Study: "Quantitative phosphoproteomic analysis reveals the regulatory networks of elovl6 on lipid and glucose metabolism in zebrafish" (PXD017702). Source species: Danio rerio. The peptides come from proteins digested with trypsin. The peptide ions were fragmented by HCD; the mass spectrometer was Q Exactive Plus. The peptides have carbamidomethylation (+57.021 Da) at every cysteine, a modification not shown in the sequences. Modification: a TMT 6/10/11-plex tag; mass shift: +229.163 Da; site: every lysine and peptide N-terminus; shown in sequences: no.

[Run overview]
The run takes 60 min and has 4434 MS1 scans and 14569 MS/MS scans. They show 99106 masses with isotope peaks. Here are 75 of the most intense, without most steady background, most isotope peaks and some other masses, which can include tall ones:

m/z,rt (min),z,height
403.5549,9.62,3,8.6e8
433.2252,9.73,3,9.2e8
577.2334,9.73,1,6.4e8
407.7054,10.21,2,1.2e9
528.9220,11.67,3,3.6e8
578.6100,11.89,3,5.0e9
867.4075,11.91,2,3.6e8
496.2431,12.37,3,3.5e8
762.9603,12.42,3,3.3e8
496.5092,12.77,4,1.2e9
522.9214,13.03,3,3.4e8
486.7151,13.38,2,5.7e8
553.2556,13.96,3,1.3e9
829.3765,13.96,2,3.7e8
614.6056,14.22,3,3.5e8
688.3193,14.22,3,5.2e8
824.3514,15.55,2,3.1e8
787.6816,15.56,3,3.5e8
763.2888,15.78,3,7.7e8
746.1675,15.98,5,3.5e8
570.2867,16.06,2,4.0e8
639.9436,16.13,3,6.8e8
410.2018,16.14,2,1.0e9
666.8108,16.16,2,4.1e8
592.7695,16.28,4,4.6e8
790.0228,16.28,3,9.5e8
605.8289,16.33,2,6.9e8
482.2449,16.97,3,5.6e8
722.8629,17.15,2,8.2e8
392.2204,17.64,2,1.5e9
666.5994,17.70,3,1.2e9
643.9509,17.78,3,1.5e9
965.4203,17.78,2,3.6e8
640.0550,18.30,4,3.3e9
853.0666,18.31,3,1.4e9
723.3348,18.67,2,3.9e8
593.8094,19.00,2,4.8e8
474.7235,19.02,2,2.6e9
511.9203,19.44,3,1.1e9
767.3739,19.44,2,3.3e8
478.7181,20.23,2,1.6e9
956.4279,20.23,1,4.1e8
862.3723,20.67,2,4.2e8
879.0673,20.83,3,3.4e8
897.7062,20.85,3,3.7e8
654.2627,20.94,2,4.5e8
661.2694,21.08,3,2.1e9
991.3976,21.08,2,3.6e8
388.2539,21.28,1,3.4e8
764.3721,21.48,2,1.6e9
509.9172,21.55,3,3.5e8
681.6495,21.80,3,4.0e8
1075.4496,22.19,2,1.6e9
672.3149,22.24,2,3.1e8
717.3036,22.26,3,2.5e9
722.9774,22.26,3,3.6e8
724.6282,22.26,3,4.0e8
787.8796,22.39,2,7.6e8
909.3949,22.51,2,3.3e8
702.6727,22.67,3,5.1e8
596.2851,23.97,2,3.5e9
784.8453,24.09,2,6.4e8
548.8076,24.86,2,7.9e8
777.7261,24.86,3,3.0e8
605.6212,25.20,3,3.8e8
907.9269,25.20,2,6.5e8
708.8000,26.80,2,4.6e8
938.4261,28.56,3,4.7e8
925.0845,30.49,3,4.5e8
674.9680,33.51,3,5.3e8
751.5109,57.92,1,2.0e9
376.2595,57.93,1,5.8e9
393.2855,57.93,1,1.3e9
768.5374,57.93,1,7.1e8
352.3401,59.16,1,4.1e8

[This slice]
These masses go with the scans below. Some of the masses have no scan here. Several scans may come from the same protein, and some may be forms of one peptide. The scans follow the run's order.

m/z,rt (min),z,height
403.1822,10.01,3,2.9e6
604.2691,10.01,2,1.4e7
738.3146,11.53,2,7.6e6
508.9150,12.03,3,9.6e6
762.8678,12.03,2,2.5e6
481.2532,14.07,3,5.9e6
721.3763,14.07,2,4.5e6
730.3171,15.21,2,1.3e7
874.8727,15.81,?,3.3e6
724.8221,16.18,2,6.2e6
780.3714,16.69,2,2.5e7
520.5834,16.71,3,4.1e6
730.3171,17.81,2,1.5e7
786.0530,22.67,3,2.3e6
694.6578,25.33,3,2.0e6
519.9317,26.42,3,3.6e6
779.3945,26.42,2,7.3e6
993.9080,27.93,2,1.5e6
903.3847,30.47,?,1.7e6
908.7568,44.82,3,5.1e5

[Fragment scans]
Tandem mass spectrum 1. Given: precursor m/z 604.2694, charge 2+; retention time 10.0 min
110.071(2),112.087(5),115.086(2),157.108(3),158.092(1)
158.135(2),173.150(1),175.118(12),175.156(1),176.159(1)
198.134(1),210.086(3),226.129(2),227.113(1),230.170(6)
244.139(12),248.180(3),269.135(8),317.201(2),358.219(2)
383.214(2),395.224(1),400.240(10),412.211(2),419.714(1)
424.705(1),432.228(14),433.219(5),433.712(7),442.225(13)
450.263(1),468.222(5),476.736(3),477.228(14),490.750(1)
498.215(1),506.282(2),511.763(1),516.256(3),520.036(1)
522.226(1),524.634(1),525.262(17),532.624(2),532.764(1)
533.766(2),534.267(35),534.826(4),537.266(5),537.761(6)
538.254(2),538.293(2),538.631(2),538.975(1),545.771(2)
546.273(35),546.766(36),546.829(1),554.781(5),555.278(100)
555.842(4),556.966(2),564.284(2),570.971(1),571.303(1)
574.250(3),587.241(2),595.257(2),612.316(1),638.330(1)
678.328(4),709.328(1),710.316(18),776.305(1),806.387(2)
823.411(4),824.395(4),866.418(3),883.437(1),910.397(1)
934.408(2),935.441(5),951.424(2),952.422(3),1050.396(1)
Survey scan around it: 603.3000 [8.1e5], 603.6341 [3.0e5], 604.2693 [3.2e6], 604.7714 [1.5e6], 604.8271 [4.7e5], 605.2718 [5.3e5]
Top hit: SDYDRS[+79.9663]R (98%)
Source protein: Serrate RNA effector molecule homolog (srrt, Q66I22)
Peak labels: 555.278 is precursor-H3PO4^2+; 710.316 is b4; 432.228 is b2; 244.139 is y2-H3PO4; 175.118 is y1; 400.240 is y3-H3PO4; 433.712 is b5^2+; 230.170 is cleaved tag; 112.087 is imm R-NH3; 468.222 is b6-H3PO4^2+; 935.441 is b6-H3PO4; 678.328 is y5-H3PO4; 157.108 is y1-H2O; 866.418 is b5; 317.201 is b1; 595.257 is precursor-H2O^2+; 498.215 is y3; 158.092 is y1-NH3; 776.305 is y5; 424.705 is b5-H2O^2+

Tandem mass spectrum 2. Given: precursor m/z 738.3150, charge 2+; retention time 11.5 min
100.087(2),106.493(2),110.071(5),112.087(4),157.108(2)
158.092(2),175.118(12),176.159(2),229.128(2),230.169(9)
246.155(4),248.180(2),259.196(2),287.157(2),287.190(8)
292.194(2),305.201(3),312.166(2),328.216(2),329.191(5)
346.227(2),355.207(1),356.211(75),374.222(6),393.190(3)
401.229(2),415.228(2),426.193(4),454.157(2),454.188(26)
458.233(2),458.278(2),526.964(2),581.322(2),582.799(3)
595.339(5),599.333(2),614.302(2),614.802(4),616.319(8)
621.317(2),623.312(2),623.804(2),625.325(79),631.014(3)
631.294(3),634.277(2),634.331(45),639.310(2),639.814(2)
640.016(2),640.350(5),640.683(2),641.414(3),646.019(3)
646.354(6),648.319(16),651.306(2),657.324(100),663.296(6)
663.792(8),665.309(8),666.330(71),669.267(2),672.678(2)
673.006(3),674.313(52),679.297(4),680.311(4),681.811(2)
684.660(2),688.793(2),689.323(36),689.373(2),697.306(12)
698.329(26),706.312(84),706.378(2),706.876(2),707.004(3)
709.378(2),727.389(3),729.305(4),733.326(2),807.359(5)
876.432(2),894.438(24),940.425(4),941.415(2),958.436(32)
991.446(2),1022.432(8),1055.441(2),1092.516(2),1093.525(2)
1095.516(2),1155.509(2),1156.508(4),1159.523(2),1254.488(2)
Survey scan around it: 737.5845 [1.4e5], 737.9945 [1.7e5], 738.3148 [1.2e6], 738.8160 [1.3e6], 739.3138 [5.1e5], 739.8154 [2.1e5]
Top hit: GS[+79.9663]PQQM[+15.9949]EM[+15.9949]AR (99%)
Source protein: Far upstream element-binding protein 3 isoform X1 (fubp3, A0AC58JIU8)
Peak labels: 706.312 is precursor-CH4SO^2+; 356.211 is b2-H3PO4; 689.323 is precursor-H3PO4^2+; 958.436 is y8-CH4SO; 454.188 is b2; 175.118 is y1; 230.169 is cleaved tag; 287.190 is b1; 1022.432 is y8; 329.191 is y3-CH4SO; 807.359 is b5; 246.155 is y2; 426.193 is a2; 729.305 is precursor-H2O^2+; 679.297 is b4; 112.087 is imm R-NH3; 393.190 is y3; 259.196 is a1; 651.306 is a4; 709.378 is b5-H3PO4; 229.128 is y2-NH3; 158.092 is y1-NH3; 581.322 is b4-H3PO4; 157.108 is y1-H2O; 733.326 is y6-CH4SO; 669.267 is y5; 458.233 is y4-CH4SO

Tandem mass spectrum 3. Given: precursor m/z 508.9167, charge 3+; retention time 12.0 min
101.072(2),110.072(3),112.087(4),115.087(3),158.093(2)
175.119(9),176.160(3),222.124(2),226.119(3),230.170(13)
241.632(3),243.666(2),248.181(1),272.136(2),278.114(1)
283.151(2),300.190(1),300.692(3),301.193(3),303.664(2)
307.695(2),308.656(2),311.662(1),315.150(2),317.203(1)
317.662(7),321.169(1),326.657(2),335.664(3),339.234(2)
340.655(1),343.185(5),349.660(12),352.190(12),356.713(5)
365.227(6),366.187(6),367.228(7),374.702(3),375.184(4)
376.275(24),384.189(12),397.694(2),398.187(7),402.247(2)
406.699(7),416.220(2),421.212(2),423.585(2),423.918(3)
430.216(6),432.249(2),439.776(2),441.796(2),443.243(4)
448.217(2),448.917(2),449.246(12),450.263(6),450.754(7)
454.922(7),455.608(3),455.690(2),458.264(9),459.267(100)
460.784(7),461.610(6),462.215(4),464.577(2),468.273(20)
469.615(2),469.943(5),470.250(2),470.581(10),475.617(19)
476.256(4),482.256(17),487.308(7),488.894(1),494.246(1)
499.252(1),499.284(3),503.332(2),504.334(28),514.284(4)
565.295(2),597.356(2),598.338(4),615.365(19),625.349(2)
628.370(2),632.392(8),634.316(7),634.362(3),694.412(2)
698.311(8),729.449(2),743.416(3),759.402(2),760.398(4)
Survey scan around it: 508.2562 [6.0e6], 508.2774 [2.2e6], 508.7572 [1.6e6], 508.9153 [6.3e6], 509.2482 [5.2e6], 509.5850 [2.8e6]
Top hit: HDM[+15.9949]S[+79.9663]PQQK (99%)
Source protein: Serrate RNA effector molecule homolog (srrt, Q66I22)
Peak labels: 504.334 is y2; 376.275 is y1; 615.365 is y3-NH3; 482.256 is b2; 230.170 is cleaved tag; 349.660 is b4-H3PO4^2+; 698.311 is b4-H3PO4; 632.392 is y3; 398.187 is b5-H3PO4^2+; 487.308 is y2-NH3; 367.228 is b1; 365.227 is y4^2+; 356.713 is y4-NH3^2+; 462.215 is b6-H3PO4^2+; 476.256 is precursor-H3PO4^3+; 110.072 is imm H; 241.632 is b2^2+; 315.150 is b3^2+; 729.449 is y4; 101.072 is imm Q; 339.234 is a1; 565.295 is b3-CH4SO

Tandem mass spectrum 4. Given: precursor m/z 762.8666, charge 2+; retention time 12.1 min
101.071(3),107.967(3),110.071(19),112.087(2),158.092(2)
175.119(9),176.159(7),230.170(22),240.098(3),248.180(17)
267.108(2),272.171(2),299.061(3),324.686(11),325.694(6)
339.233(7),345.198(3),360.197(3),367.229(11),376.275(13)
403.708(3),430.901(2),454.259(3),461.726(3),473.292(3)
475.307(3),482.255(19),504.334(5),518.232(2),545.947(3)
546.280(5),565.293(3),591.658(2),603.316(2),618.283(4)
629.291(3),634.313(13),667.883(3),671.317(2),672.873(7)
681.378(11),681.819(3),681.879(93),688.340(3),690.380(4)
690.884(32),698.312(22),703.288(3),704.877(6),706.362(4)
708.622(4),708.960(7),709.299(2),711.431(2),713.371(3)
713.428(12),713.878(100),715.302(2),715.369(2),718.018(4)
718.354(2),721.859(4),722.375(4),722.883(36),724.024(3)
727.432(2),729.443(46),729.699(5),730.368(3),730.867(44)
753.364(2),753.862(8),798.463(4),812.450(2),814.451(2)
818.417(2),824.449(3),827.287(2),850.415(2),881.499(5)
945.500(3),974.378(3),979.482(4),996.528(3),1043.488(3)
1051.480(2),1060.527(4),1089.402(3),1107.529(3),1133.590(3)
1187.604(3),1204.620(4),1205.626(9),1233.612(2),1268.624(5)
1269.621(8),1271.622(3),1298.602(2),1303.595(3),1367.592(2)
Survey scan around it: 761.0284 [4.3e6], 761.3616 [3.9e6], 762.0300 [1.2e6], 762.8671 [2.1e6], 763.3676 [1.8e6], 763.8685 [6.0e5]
Same neutral mass as scan 3, at another charge and at about the same time. Shared peaks include scan 3's b1, b2, y1, y2 and y4.
Top hit: HDM[+15.9949]S[+79.9663]PQQK (99%)
Source protein: Serrate RNA effector molecule homolog (srrt, Q66I22)
Peak labels: 713.878 is precursor-H3PO4^2+; 729.443 is y4; 730.867 is precursor-CH4SO^2+; 230.170 is cleaved tag; 698.312 is b4-H3PO4; 110.071 is imm H; 482.255 is b2; 376.275 is y1; 367.229 is b1; 753.862 is precursor-H2O^2+; 339.233 is a1; 504.334 is y2; 1060.527 is y7-H3PO4; 798.463 is y5-H3PO4; 979.482 is y6-CH4SO; 454.259 is a2; 101.071 is imm Q; 629.291 is b3; 945.500 is y6-H3PO4; 565.293 is b3-CH4SO; 1043.488 is y6; 711.431 is y4-H2O; 1051.480 is b7-H3PO4

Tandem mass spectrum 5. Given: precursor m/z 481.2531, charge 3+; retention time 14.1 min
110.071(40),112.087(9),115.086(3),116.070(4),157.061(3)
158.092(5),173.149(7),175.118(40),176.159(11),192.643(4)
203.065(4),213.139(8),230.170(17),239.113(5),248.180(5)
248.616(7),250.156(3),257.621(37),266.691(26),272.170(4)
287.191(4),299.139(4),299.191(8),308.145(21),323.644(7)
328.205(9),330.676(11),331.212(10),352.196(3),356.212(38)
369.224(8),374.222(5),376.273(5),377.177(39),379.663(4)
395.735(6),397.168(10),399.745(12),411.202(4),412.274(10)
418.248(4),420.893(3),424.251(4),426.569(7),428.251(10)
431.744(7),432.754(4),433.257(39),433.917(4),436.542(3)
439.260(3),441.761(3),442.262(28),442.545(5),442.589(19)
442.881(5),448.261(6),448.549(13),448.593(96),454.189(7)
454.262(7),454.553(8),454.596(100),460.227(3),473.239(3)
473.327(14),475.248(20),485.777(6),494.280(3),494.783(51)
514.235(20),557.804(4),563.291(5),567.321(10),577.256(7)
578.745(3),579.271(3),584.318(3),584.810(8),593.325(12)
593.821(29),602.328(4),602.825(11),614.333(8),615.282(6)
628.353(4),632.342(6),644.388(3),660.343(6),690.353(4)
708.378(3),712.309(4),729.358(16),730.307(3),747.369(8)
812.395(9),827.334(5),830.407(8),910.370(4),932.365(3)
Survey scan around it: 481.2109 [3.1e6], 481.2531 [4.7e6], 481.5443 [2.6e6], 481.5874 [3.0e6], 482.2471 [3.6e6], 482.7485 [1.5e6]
Top hit: GS[+79.9663]PTEEKR (98%)
Source protein: Uncharacterized protein LOC569993 (zgc:162944, B0UYN4)
Peak labels: 448.593 is precursor-H3PO4^3+; 494.783 is y6^2+; 175.118 is y1; 356.212 is b2-H3PO4; 266.691 is y2^2+; 475.248 is precursor-H2O^3+; 230.170 is cleaved tag; 331.212 is y3^2+; 112.087 is imm R-NH3; 812.395 is b6-H3PO4; 454.189 is b2; 485.777 is y6-H2O^2+; 395.735 is y4^2+; 158.092 is y1-NH3; 287.191 is b1; 910.370 is b6; 644.388 is y3-NH3

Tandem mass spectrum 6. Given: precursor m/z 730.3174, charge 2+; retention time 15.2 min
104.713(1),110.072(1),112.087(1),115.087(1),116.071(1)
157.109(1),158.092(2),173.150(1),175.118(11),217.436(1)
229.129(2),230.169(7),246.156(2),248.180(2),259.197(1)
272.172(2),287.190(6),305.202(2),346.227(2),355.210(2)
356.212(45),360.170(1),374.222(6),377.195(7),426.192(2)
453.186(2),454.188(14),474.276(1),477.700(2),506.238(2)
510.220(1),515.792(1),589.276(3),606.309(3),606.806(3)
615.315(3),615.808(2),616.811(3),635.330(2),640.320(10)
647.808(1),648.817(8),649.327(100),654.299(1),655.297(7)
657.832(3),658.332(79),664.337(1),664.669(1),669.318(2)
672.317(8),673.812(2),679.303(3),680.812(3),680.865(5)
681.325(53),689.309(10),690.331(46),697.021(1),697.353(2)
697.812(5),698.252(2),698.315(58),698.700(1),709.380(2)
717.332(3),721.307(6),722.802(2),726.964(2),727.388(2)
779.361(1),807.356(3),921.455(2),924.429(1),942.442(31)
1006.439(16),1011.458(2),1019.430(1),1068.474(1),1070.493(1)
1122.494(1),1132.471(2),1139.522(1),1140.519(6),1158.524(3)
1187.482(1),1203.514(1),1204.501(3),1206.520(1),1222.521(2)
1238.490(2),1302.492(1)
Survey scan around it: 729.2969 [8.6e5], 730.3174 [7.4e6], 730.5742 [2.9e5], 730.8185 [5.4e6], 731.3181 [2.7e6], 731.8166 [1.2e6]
Against scan 2, this peptide measures about 16.00 Da lighter. The peaks in common include that scan's b1, b2, b4, b5, y1 and y2. Moved by the same mass: scan 2's y3 to 377.195, y8 to 1006.439.
Top hit: GS[+79.9663]PQQM[+15.9949]EMAR (99%)
Source protein: Far upstream element-binding protein 3 isoform X1 (fubp3, A0AC58JIU8)
Peak labels: 698.315 is precursor-CH4SO^2+; 681.325 is precursor-H3PO4^2+; 356.212 is b2-H3PO4; 942.442 is y8-CH4SO; 1006.439 is y8; 454.188 is b2; 175.118 is y1; 377.195 is y3; 230.169 is cleaved tag; 721.307 is precursor-H2O^2+; 287.190 is b1; 807.356 is b5; 679.303 is b4; 589.276 is y5-CH4SO; 717.332 is y6-CH4SO; 229.129 is y2-NH3; 506.238 is y4; 246.156 is y2; 158.092 is y1-NH3; 709.380 is b5-H3PO4; 426.192 is a2; 360.170 is y3-NH3; 259.197 is a1; 157.109 is y1-H2O; 1019.430 is b7-CH4SO; 112.087 is imm R-NH3; 779.361 is a5

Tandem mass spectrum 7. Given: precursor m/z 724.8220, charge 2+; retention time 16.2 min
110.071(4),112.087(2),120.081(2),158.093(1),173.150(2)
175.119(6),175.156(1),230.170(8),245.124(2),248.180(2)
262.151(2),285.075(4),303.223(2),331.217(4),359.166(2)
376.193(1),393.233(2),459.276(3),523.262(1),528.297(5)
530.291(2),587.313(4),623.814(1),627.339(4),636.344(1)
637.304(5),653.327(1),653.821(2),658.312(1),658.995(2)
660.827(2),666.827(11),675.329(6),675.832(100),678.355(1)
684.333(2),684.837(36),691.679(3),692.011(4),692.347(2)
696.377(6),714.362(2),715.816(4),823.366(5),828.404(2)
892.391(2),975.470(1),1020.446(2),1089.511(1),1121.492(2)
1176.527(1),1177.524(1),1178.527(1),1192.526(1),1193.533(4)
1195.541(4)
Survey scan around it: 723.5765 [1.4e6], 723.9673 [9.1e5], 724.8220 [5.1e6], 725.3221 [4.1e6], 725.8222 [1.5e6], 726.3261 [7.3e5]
Top hit: TQS[+79.9663]GENFNSR (99%)
Source protein: Erbin isoform X1 (erbin, A0A8M2B233)
Peak labels: 675.832 is precursor-H3PO4^2+; 230.170 is cleaved tag; 175.119 is y1; 528.297 is b3-H3PO4; 637.304 is y5; 823.366 is y7; 715.816 is precursor-H2O^2+; 331.217 is b1; 459.276 is b2; 892.391 is y8-H3PO4; 714.362 is b5-H3PO4; 120.081 is imm F; 262.151 is y2; 828.404 is b6-H3PO4; 112.087 is imm R-NH3; 1020.446 is y9-H3PO4; 359.166 is y3-NH3; 303.223 is a1; 245.124 is y2-NH3; 376.193 is y3; 158.093 is y1-NH3; 1089.511 is b8-H3PO4; 975.470 is b7-H3PO4; 523.262 is y4

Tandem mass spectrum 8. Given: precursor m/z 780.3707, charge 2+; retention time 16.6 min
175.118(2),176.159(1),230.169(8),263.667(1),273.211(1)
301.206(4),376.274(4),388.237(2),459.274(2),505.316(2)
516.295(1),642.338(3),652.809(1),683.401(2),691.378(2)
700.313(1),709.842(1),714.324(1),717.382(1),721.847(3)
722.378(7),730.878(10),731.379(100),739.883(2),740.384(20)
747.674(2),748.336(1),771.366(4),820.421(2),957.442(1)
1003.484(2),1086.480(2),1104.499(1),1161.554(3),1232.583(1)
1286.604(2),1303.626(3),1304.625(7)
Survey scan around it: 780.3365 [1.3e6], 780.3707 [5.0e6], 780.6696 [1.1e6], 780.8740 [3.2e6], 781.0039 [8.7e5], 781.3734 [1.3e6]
Top hit: ASAGGS[+79.9663]EGEEK (99%)
Source protein: Serrate RNA effector molecule homolog (srrt, Q66I22)
Peak labels: 731.379 is precursor-H3PO4^2+; 230.169 is cleaved tag; 771.366 is precursor-H2O^2+; 301.206 is b1; 376.274 is y1; 1161.554 is y10-H3PO4; 642.338 is b6-H3PO4; 691.378 is y4; 820.421 is y5; 459.274 is b3; 388.237 is b2; 505.316 is y2; 1003.484 is y8-H3PO4; 1086.480 is b10-H3PO4; 957.442 is b9-H3PO4; 273.211 is a1; 516.295 is b4

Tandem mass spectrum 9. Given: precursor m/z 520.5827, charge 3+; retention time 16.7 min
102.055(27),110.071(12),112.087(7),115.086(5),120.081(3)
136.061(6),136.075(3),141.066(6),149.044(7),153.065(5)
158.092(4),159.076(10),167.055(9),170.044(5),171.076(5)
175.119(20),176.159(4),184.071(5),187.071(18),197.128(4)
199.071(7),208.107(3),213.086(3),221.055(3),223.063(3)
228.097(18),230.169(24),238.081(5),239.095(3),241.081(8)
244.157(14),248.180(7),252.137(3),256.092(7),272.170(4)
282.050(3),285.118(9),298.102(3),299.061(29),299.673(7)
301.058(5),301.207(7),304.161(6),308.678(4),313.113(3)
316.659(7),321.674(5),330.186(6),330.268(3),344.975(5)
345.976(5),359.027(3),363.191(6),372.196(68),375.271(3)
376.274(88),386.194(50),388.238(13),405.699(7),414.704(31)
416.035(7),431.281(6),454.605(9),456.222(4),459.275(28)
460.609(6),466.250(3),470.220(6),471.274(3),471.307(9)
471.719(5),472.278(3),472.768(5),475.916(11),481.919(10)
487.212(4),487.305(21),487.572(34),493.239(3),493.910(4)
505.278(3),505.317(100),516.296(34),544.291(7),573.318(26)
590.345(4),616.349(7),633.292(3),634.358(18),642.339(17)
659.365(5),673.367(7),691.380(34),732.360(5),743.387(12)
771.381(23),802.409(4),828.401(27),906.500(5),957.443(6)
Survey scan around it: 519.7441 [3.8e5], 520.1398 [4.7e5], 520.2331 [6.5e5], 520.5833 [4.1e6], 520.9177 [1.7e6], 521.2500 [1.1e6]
The same neutral mass as scan 8, at another charge and at about the same time. Shared peaks include scan 8's b1, b2, b3, b4, y1, y2 and y4.
Top hit: ASAGGS[+79.9663]EGEEK (99%)
Source protein: Serrate RNA effector molecule homolog (srrt, Q66I22)
Peak labels: 505.317 is y2; 376.274 is y1; 691.380 is y4; 516.296 is b4; 459.275 is b3; 102.055 is imm E; 828.401 is b8-H3PO4; 573.318 is b5; 230.169 is cleaved tag; 771.381 is b7-H3PO4; 487.305 is y2-H2O; 187.071 is internal EG; 634.358 is y3; 642.339 is b6-H3PO4; 244.157 is y2-H2O^2+; 388.238 is b2; 159.076 is internal SA; 673.367 is y4-H2O; 301.207 is b1; 616.349 is y3-H2O; 141.066 is internal SA-H2O; 431.281 is a3; 957.443 is b9-H3PO4; 308.678 is y3-H2O^2+; 802.409 is y5-H2O; 282.050 is internal GGS[+79.9663]

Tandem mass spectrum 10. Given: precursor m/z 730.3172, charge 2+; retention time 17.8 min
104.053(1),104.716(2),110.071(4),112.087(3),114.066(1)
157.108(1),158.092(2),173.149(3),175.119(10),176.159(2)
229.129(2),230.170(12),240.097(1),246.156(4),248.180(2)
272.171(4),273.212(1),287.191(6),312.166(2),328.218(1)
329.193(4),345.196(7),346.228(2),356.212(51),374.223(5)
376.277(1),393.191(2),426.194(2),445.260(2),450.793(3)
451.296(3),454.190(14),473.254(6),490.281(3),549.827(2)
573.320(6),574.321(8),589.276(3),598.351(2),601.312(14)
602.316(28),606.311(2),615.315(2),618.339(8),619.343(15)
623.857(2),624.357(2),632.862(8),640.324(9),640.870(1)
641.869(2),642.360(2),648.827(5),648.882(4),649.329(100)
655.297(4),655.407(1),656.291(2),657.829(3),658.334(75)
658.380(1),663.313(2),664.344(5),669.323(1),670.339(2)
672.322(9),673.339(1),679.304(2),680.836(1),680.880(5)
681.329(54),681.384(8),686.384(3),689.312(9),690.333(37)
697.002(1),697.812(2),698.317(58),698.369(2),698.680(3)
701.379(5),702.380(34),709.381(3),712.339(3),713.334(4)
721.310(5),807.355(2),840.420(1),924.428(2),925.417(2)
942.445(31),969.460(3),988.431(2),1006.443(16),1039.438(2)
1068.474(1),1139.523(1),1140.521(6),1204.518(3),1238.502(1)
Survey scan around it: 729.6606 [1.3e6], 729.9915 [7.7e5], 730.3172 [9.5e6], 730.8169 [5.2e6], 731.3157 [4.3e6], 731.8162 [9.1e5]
Same precursor as scan 6, but 3 min later. A modification may sit on another residue here, which would move the fragments between the two sites. Recurring here: scan 6's b1, b2, b4, b5, y1, y2 and y8.
Top hit: GS[+79.9663]PQQMEM[+15.9949]AR (99%)
Source protein: Far upstream element-binding protein 3 isoform X1 (fubp3, A0AC58JIU8)
Peak labels: 698.317 is precursor-CH4SO^2+; 681.329 is precursor-H3PO4^2+; 356.212 is b2-H3PO4; 942.445 is y8-CH4SO; 1006.443 is y8; 454.190 is b2; 230.170 is cleaved tag; 175.119 is y1; 287.191 is b1; 721.310 is precursor-H2O^2+; 329.193 is y3-CH4SO; 246.156 is y2; 112.087 is imm R-NH3; 589.276 is y5-CH4SO; 709.381 is b5-H3PO4; 969.460 is b7-H3PO4; 807.355 is b5; 988.431 is y8-H2O; 158.092 is y1-NH3; 679.304 is b4; 426.194 is a2; 229.129 is y2-NH3; 393.191 is y3; 840.420 is b6-H3PO4; 104.053 is imm M; 157.108 is y1-H2O

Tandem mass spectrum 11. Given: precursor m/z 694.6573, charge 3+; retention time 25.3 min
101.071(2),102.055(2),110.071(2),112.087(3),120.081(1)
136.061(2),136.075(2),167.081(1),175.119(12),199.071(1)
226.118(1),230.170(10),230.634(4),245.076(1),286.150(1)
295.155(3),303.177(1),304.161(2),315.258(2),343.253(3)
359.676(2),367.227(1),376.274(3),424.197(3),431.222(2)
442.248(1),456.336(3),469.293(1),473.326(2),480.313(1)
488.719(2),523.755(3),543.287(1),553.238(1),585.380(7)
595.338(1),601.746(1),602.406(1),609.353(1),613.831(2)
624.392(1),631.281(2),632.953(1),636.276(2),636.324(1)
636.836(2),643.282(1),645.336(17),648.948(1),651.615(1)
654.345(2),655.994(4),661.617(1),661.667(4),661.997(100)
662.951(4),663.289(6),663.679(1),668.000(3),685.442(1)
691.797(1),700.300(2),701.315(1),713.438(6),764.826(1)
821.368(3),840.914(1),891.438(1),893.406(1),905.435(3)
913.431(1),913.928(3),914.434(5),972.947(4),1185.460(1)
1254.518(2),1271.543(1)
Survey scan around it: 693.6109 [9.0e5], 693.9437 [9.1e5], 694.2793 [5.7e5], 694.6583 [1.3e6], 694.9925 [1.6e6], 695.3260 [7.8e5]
Top hit: ILEQPS[+79.9663]EEEEERER (99%)
Source protein: Serrate RNA effector molecule homolog (srrt, Q66I22)
Peak labels: 661.997 is precursor-H3PO4^3+; 175.119 is y1; 230.170 is cleaved tag; 585.380 is b3; 713.438 is b4; 230.634 is y3^2+; 821.368 is y13-H3PO4^2+; 295.155 is y4^2+; 456.336 is b2; 343.253 is b1; 424.197 is y6^2+; 905.435 is b13-H3PO4^2+; 112.087 is imm R-NH3; 488.719 is y7^2+; 636.276 is y10-H3PO4^2+; 101.071 is imm Q; 102.055 is imm E; 359.676 is y5^2+; 315.258 is a1; 700.300 is y11-H3PO4^2+; 304.161 is y2; 553.238 is y8^2+; 442.248 is y3-H2O; 764.826 is y12-H3PO4^2+; 1271.543 is y10-H3PO4; 286.150 is y2-H2O; 701.315 is y5-NH3; 840.914 is b12-H3PO4^2+; 226.118 is internal QP; 685.442 is a4

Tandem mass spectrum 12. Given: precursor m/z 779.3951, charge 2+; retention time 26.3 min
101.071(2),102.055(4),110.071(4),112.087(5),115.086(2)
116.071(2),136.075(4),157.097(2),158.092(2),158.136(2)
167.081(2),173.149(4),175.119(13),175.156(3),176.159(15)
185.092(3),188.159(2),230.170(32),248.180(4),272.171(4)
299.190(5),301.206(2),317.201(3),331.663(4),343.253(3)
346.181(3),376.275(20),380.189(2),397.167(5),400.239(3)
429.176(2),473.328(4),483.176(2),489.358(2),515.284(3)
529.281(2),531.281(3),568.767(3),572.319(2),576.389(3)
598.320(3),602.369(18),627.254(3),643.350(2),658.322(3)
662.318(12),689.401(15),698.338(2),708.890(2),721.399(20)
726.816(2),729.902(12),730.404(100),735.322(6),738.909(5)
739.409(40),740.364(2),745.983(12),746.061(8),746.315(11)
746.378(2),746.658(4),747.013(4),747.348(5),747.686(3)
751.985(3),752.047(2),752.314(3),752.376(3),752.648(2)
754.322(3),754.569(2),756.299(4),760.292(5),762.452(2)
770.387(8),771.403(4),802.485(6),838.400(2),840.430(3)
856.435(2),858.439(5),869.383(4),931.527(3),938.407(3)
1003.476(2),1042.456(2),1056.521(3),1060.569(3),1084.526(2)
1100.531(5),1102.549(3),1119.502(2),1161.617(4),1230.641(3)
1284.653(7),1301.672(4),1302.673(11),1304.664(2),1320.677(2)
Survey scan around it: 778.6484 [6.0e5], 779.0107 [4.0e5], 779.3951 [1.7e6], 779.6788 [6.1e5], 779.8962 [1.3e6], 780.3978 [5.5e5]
Top hit: S[+79.9663]TEELSPEK (99%)
Source protein: Erbin isoform X1 (erbin, A0A8M2B233)
Peak labels: 730.404 is precursor-H3PO4^2+; 230.170 is cleaved tag; 376.275 is y1; 602.369 is y3; 689.401 is y4; 770.387 is precursor-H2O^2+; 802.485 is y5; 397.167 is b1; 858.439 is b6-H3PO4; 1161.617 is y8; 771.403 is b5-H3PO4; 869.383 is b5; 756.299 is b4; 102.055 is imm E; 931.527 is y6; 658.322 is b4-H3PO4; 938.407 is b6-H2O; 400.239 is b2-H3PO4; 627.254 is b3; 1060.569 is y7; 529.281 is b3-H3PO4; 1084.526 is b8-H3PO4

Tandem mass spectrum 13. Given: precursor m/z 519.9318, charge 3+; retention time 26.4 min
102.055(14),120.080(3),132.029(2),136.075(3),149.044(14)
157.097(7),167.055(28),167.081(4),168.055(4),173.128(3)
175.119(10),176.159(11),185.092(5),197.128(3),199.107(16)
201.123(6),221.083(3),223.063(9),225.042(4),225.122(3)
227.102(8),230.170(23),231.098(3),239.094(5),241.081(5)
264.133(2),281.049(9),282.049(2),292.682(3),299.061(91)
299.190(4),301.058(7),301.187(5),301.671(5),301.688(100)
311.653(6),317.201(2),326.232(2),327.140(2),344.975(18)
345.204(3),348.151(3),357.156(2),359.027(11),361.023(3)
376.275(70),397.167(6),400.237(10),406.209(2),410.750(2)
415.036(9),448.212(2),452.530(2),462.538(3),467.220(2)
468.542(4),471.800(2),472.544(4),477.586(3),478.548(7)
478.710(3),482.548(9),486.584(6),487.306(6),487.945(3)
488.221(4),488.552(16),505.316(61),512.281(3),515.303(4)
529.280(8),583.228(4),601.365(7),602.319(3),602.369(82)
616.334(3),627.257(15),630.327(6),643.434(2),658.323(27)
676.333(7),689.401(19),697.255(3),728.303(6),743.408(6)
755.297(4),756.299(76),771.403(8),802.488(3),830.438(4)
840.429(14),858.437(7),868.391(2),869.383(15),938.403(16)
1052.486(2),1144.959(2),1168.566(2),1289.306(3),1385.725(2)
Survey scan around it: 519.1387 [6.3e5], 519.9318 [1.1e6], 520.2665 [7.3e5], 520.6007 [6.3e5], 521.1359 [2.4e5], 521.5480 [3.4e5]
Same neutral mass as scan 12, at another charge and at about the same time. Recurring here: that scan's b1, b3, b4, b5, y1, y3, y4 and y5.
Top hit: S[+79.9663]TEELSPEK (70%) or ST[+79.9663]EELSPEK (30%)
Positional isomers that this scan does not fully resolve.
Source protein: Erbin isoform X1 (erbin, A0A8M2B233)
Peak labels (best match): 301.688 is y3^2+; 602.369 is y3; 756.299 is b4; 376.275 is y1; 505.316 is y2; 658.323 is b4-H3PO4; 230.170 is cleaved tag; 689.401 is y4; 938.403 is b6-H2O; 199.107 is internal PE-CO; 627.257 is b3; 869.383 is b5; 102.055 is imm E; 400.237 is b2-H3PO4; 771.403 is b5-H3PO4; 529.280 is b3-H3PO4; 227.102 is internal PE; 858.437 is b6-H3PO4; 157.097 is internal SP-CO; 397.167 is b1; 487.306 is y2-H2O; 201.123 is internal LS; 728.303 is a4; 185.092 is internal SP; 167.081 is internal SP-H2O; 345.204 is y4^2+; 231.098 is internal TE; 173.128 is internal LS-CO; 292.682 is y3-H2O^2+; 802.488 is y5

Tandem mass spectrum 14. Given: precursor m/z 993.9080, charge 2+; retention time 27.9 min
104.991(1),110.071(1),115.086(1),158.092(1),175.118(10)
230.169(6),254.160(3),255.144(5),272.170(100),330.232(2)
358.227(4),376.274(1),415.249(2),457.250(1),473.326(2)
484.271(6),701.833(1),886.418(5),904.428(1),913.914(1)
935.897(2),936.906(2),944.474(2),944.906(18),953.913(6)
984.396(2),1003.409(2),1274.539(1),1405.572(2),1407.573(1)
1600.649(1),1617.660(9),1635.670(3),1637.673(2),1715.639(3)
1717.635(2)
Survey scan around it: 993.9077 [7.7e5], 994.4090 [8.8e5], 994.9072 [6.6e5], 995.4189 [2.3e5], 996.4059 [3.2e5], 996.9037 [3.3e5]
Top hit: QGS[+79.9663]GSSGNPMCMPDPR (75%) or QGSGS[+79.9663]SGNPMCMPDPR (5%) or QGSGSS[+79.9663]GNPMCMPDPR (5%)
Positional isomers that this scan does not fully resolve.
Source protein: Erbin isoform X1 (erbin, A0A8M2B233)
Peak labels (best match): 272.170 is y2; 175.118 is y1; 1617.660 is b14-H3PO4; 484.271 is b3-H3PO4; 230.169 is cleaved tag; 255.144 is y2-NH3; 886.418 is b8-H3PO4; 358.227 is b1; 254.160 is y2-H2O; 1715.639 is b14; 1405.572 is y13; 415.249 is b2; 1003.409 is y8; 984.396 is b8; 330.232 is a1; 158.092 is y1-NH3; 1274.539 is b11-H3PO4

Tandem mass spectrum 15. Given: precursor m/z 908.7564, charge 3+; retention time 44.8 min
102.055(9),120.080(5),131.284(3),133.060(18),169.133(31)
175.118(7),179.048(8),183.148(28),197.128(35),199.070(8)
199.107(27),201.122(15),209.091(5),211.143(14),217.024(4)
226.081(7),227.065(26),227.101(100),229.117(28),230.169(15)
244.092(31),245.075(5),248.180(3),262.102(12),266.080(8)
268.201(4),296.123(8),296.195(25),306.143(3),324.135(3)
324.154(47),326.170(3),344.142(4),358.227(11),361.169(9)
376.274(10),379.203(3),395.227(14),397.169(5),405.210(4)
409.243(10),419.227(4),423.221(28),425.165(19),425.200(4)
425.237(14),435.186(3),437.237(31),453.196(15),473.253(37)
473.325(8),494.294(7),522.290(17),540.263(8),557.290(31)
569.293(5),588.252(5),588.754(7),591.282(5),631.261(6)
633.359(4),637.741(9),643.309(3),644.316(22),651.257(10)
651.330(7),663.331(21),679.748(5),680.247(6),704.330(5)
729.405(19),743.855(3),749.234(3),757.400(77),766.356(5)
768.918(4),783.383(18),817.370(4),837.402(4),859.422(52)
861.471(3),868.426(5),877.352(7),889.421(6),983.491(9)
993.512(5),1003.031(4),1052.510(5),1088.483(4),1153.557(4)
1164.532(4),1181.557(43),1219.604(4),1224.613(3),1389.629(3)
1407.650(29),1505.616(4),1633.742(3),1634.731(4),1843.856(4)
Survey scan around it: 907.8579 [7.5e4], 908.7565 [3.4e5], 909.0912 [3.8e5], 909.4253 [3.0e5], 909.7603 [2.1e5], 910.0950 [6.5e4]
Top hit: no reliable match

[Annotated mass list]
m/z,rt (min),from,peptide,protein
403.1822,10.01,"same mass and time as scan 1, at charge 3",SDYDRS[+79.9663]R,srrt
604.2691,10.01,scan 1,SDYDRS[+79.9663]R,srrt
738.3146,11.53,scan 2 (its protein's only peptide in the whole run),GS[+79.9663]PQQM[+15.9949]EM[+15.9949]AR,fubp3 (rests on one peptide)
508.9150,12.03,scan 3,HDM[+15.9949]S[+79.9663]PQQK,srrt
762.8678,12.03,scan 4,HDM[+15.9949]S[+79.9663]PQQK,srrt
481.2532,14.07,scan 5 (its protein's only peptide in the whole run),GS[+79.9663]PTEEKR,Uncharacterized protein LOC569993 (B0UYN4) (rests on one peptide)
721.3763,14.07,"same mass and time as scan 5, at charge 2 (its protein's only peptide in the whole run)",GS[+79.9663]PTEEKR,Uncharacterized protein LOC569993 (B0UYN4) (rests on one peptide)
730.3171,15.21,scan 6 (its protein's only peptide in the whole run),GS[+79.9663]PQQM[+15.9949]EMAR,fubp3 (rests on one peptide)
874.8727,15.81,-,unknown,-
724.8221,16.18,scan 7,TQS[+79.9663]GENFNSR,erbin
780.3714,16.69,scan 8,ASAGGS[+79.9663]EGEEK,srrt
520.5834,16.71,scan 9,ASAGGS[+79.9663]EGEEK,srrt
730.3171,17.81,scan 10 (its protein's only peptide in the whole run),GS[+79.9663]PQQMEM[+15.9949]AR,fubp3 (rests on one peptide)
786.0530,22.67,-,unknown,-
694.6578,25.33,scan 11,ILEQPS[+79.9663]EEEEERER,srrt
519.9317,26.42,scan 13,S[+79.9663]TEELSPEK (site uncertain),erbin
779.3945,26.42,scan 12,S[+79.9663]TEELSPEK,erbin
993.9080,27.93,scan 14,QGS[+79.9663]GSSGNPMCMPDPR (site uncertain),erbin
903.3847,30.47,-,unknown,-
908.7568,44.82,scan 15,unknown,-

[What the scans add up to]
- Scans 1, 3, 4, 8, 9 and 11: 4 peptides of Serrate RNA effector molecule homolog (srrt, Q66I22). These scans cover residues 21-27, 75-82, 271-284 and 330-340 of its 896 residues.
- Scans 7, 12, 13 and 14: 3 peptides of Erbin isoform X1 (erbin, A0A8M2B233). These scans cover residues 831-840, 869-877 and 1057-1072 of its 1392 residues.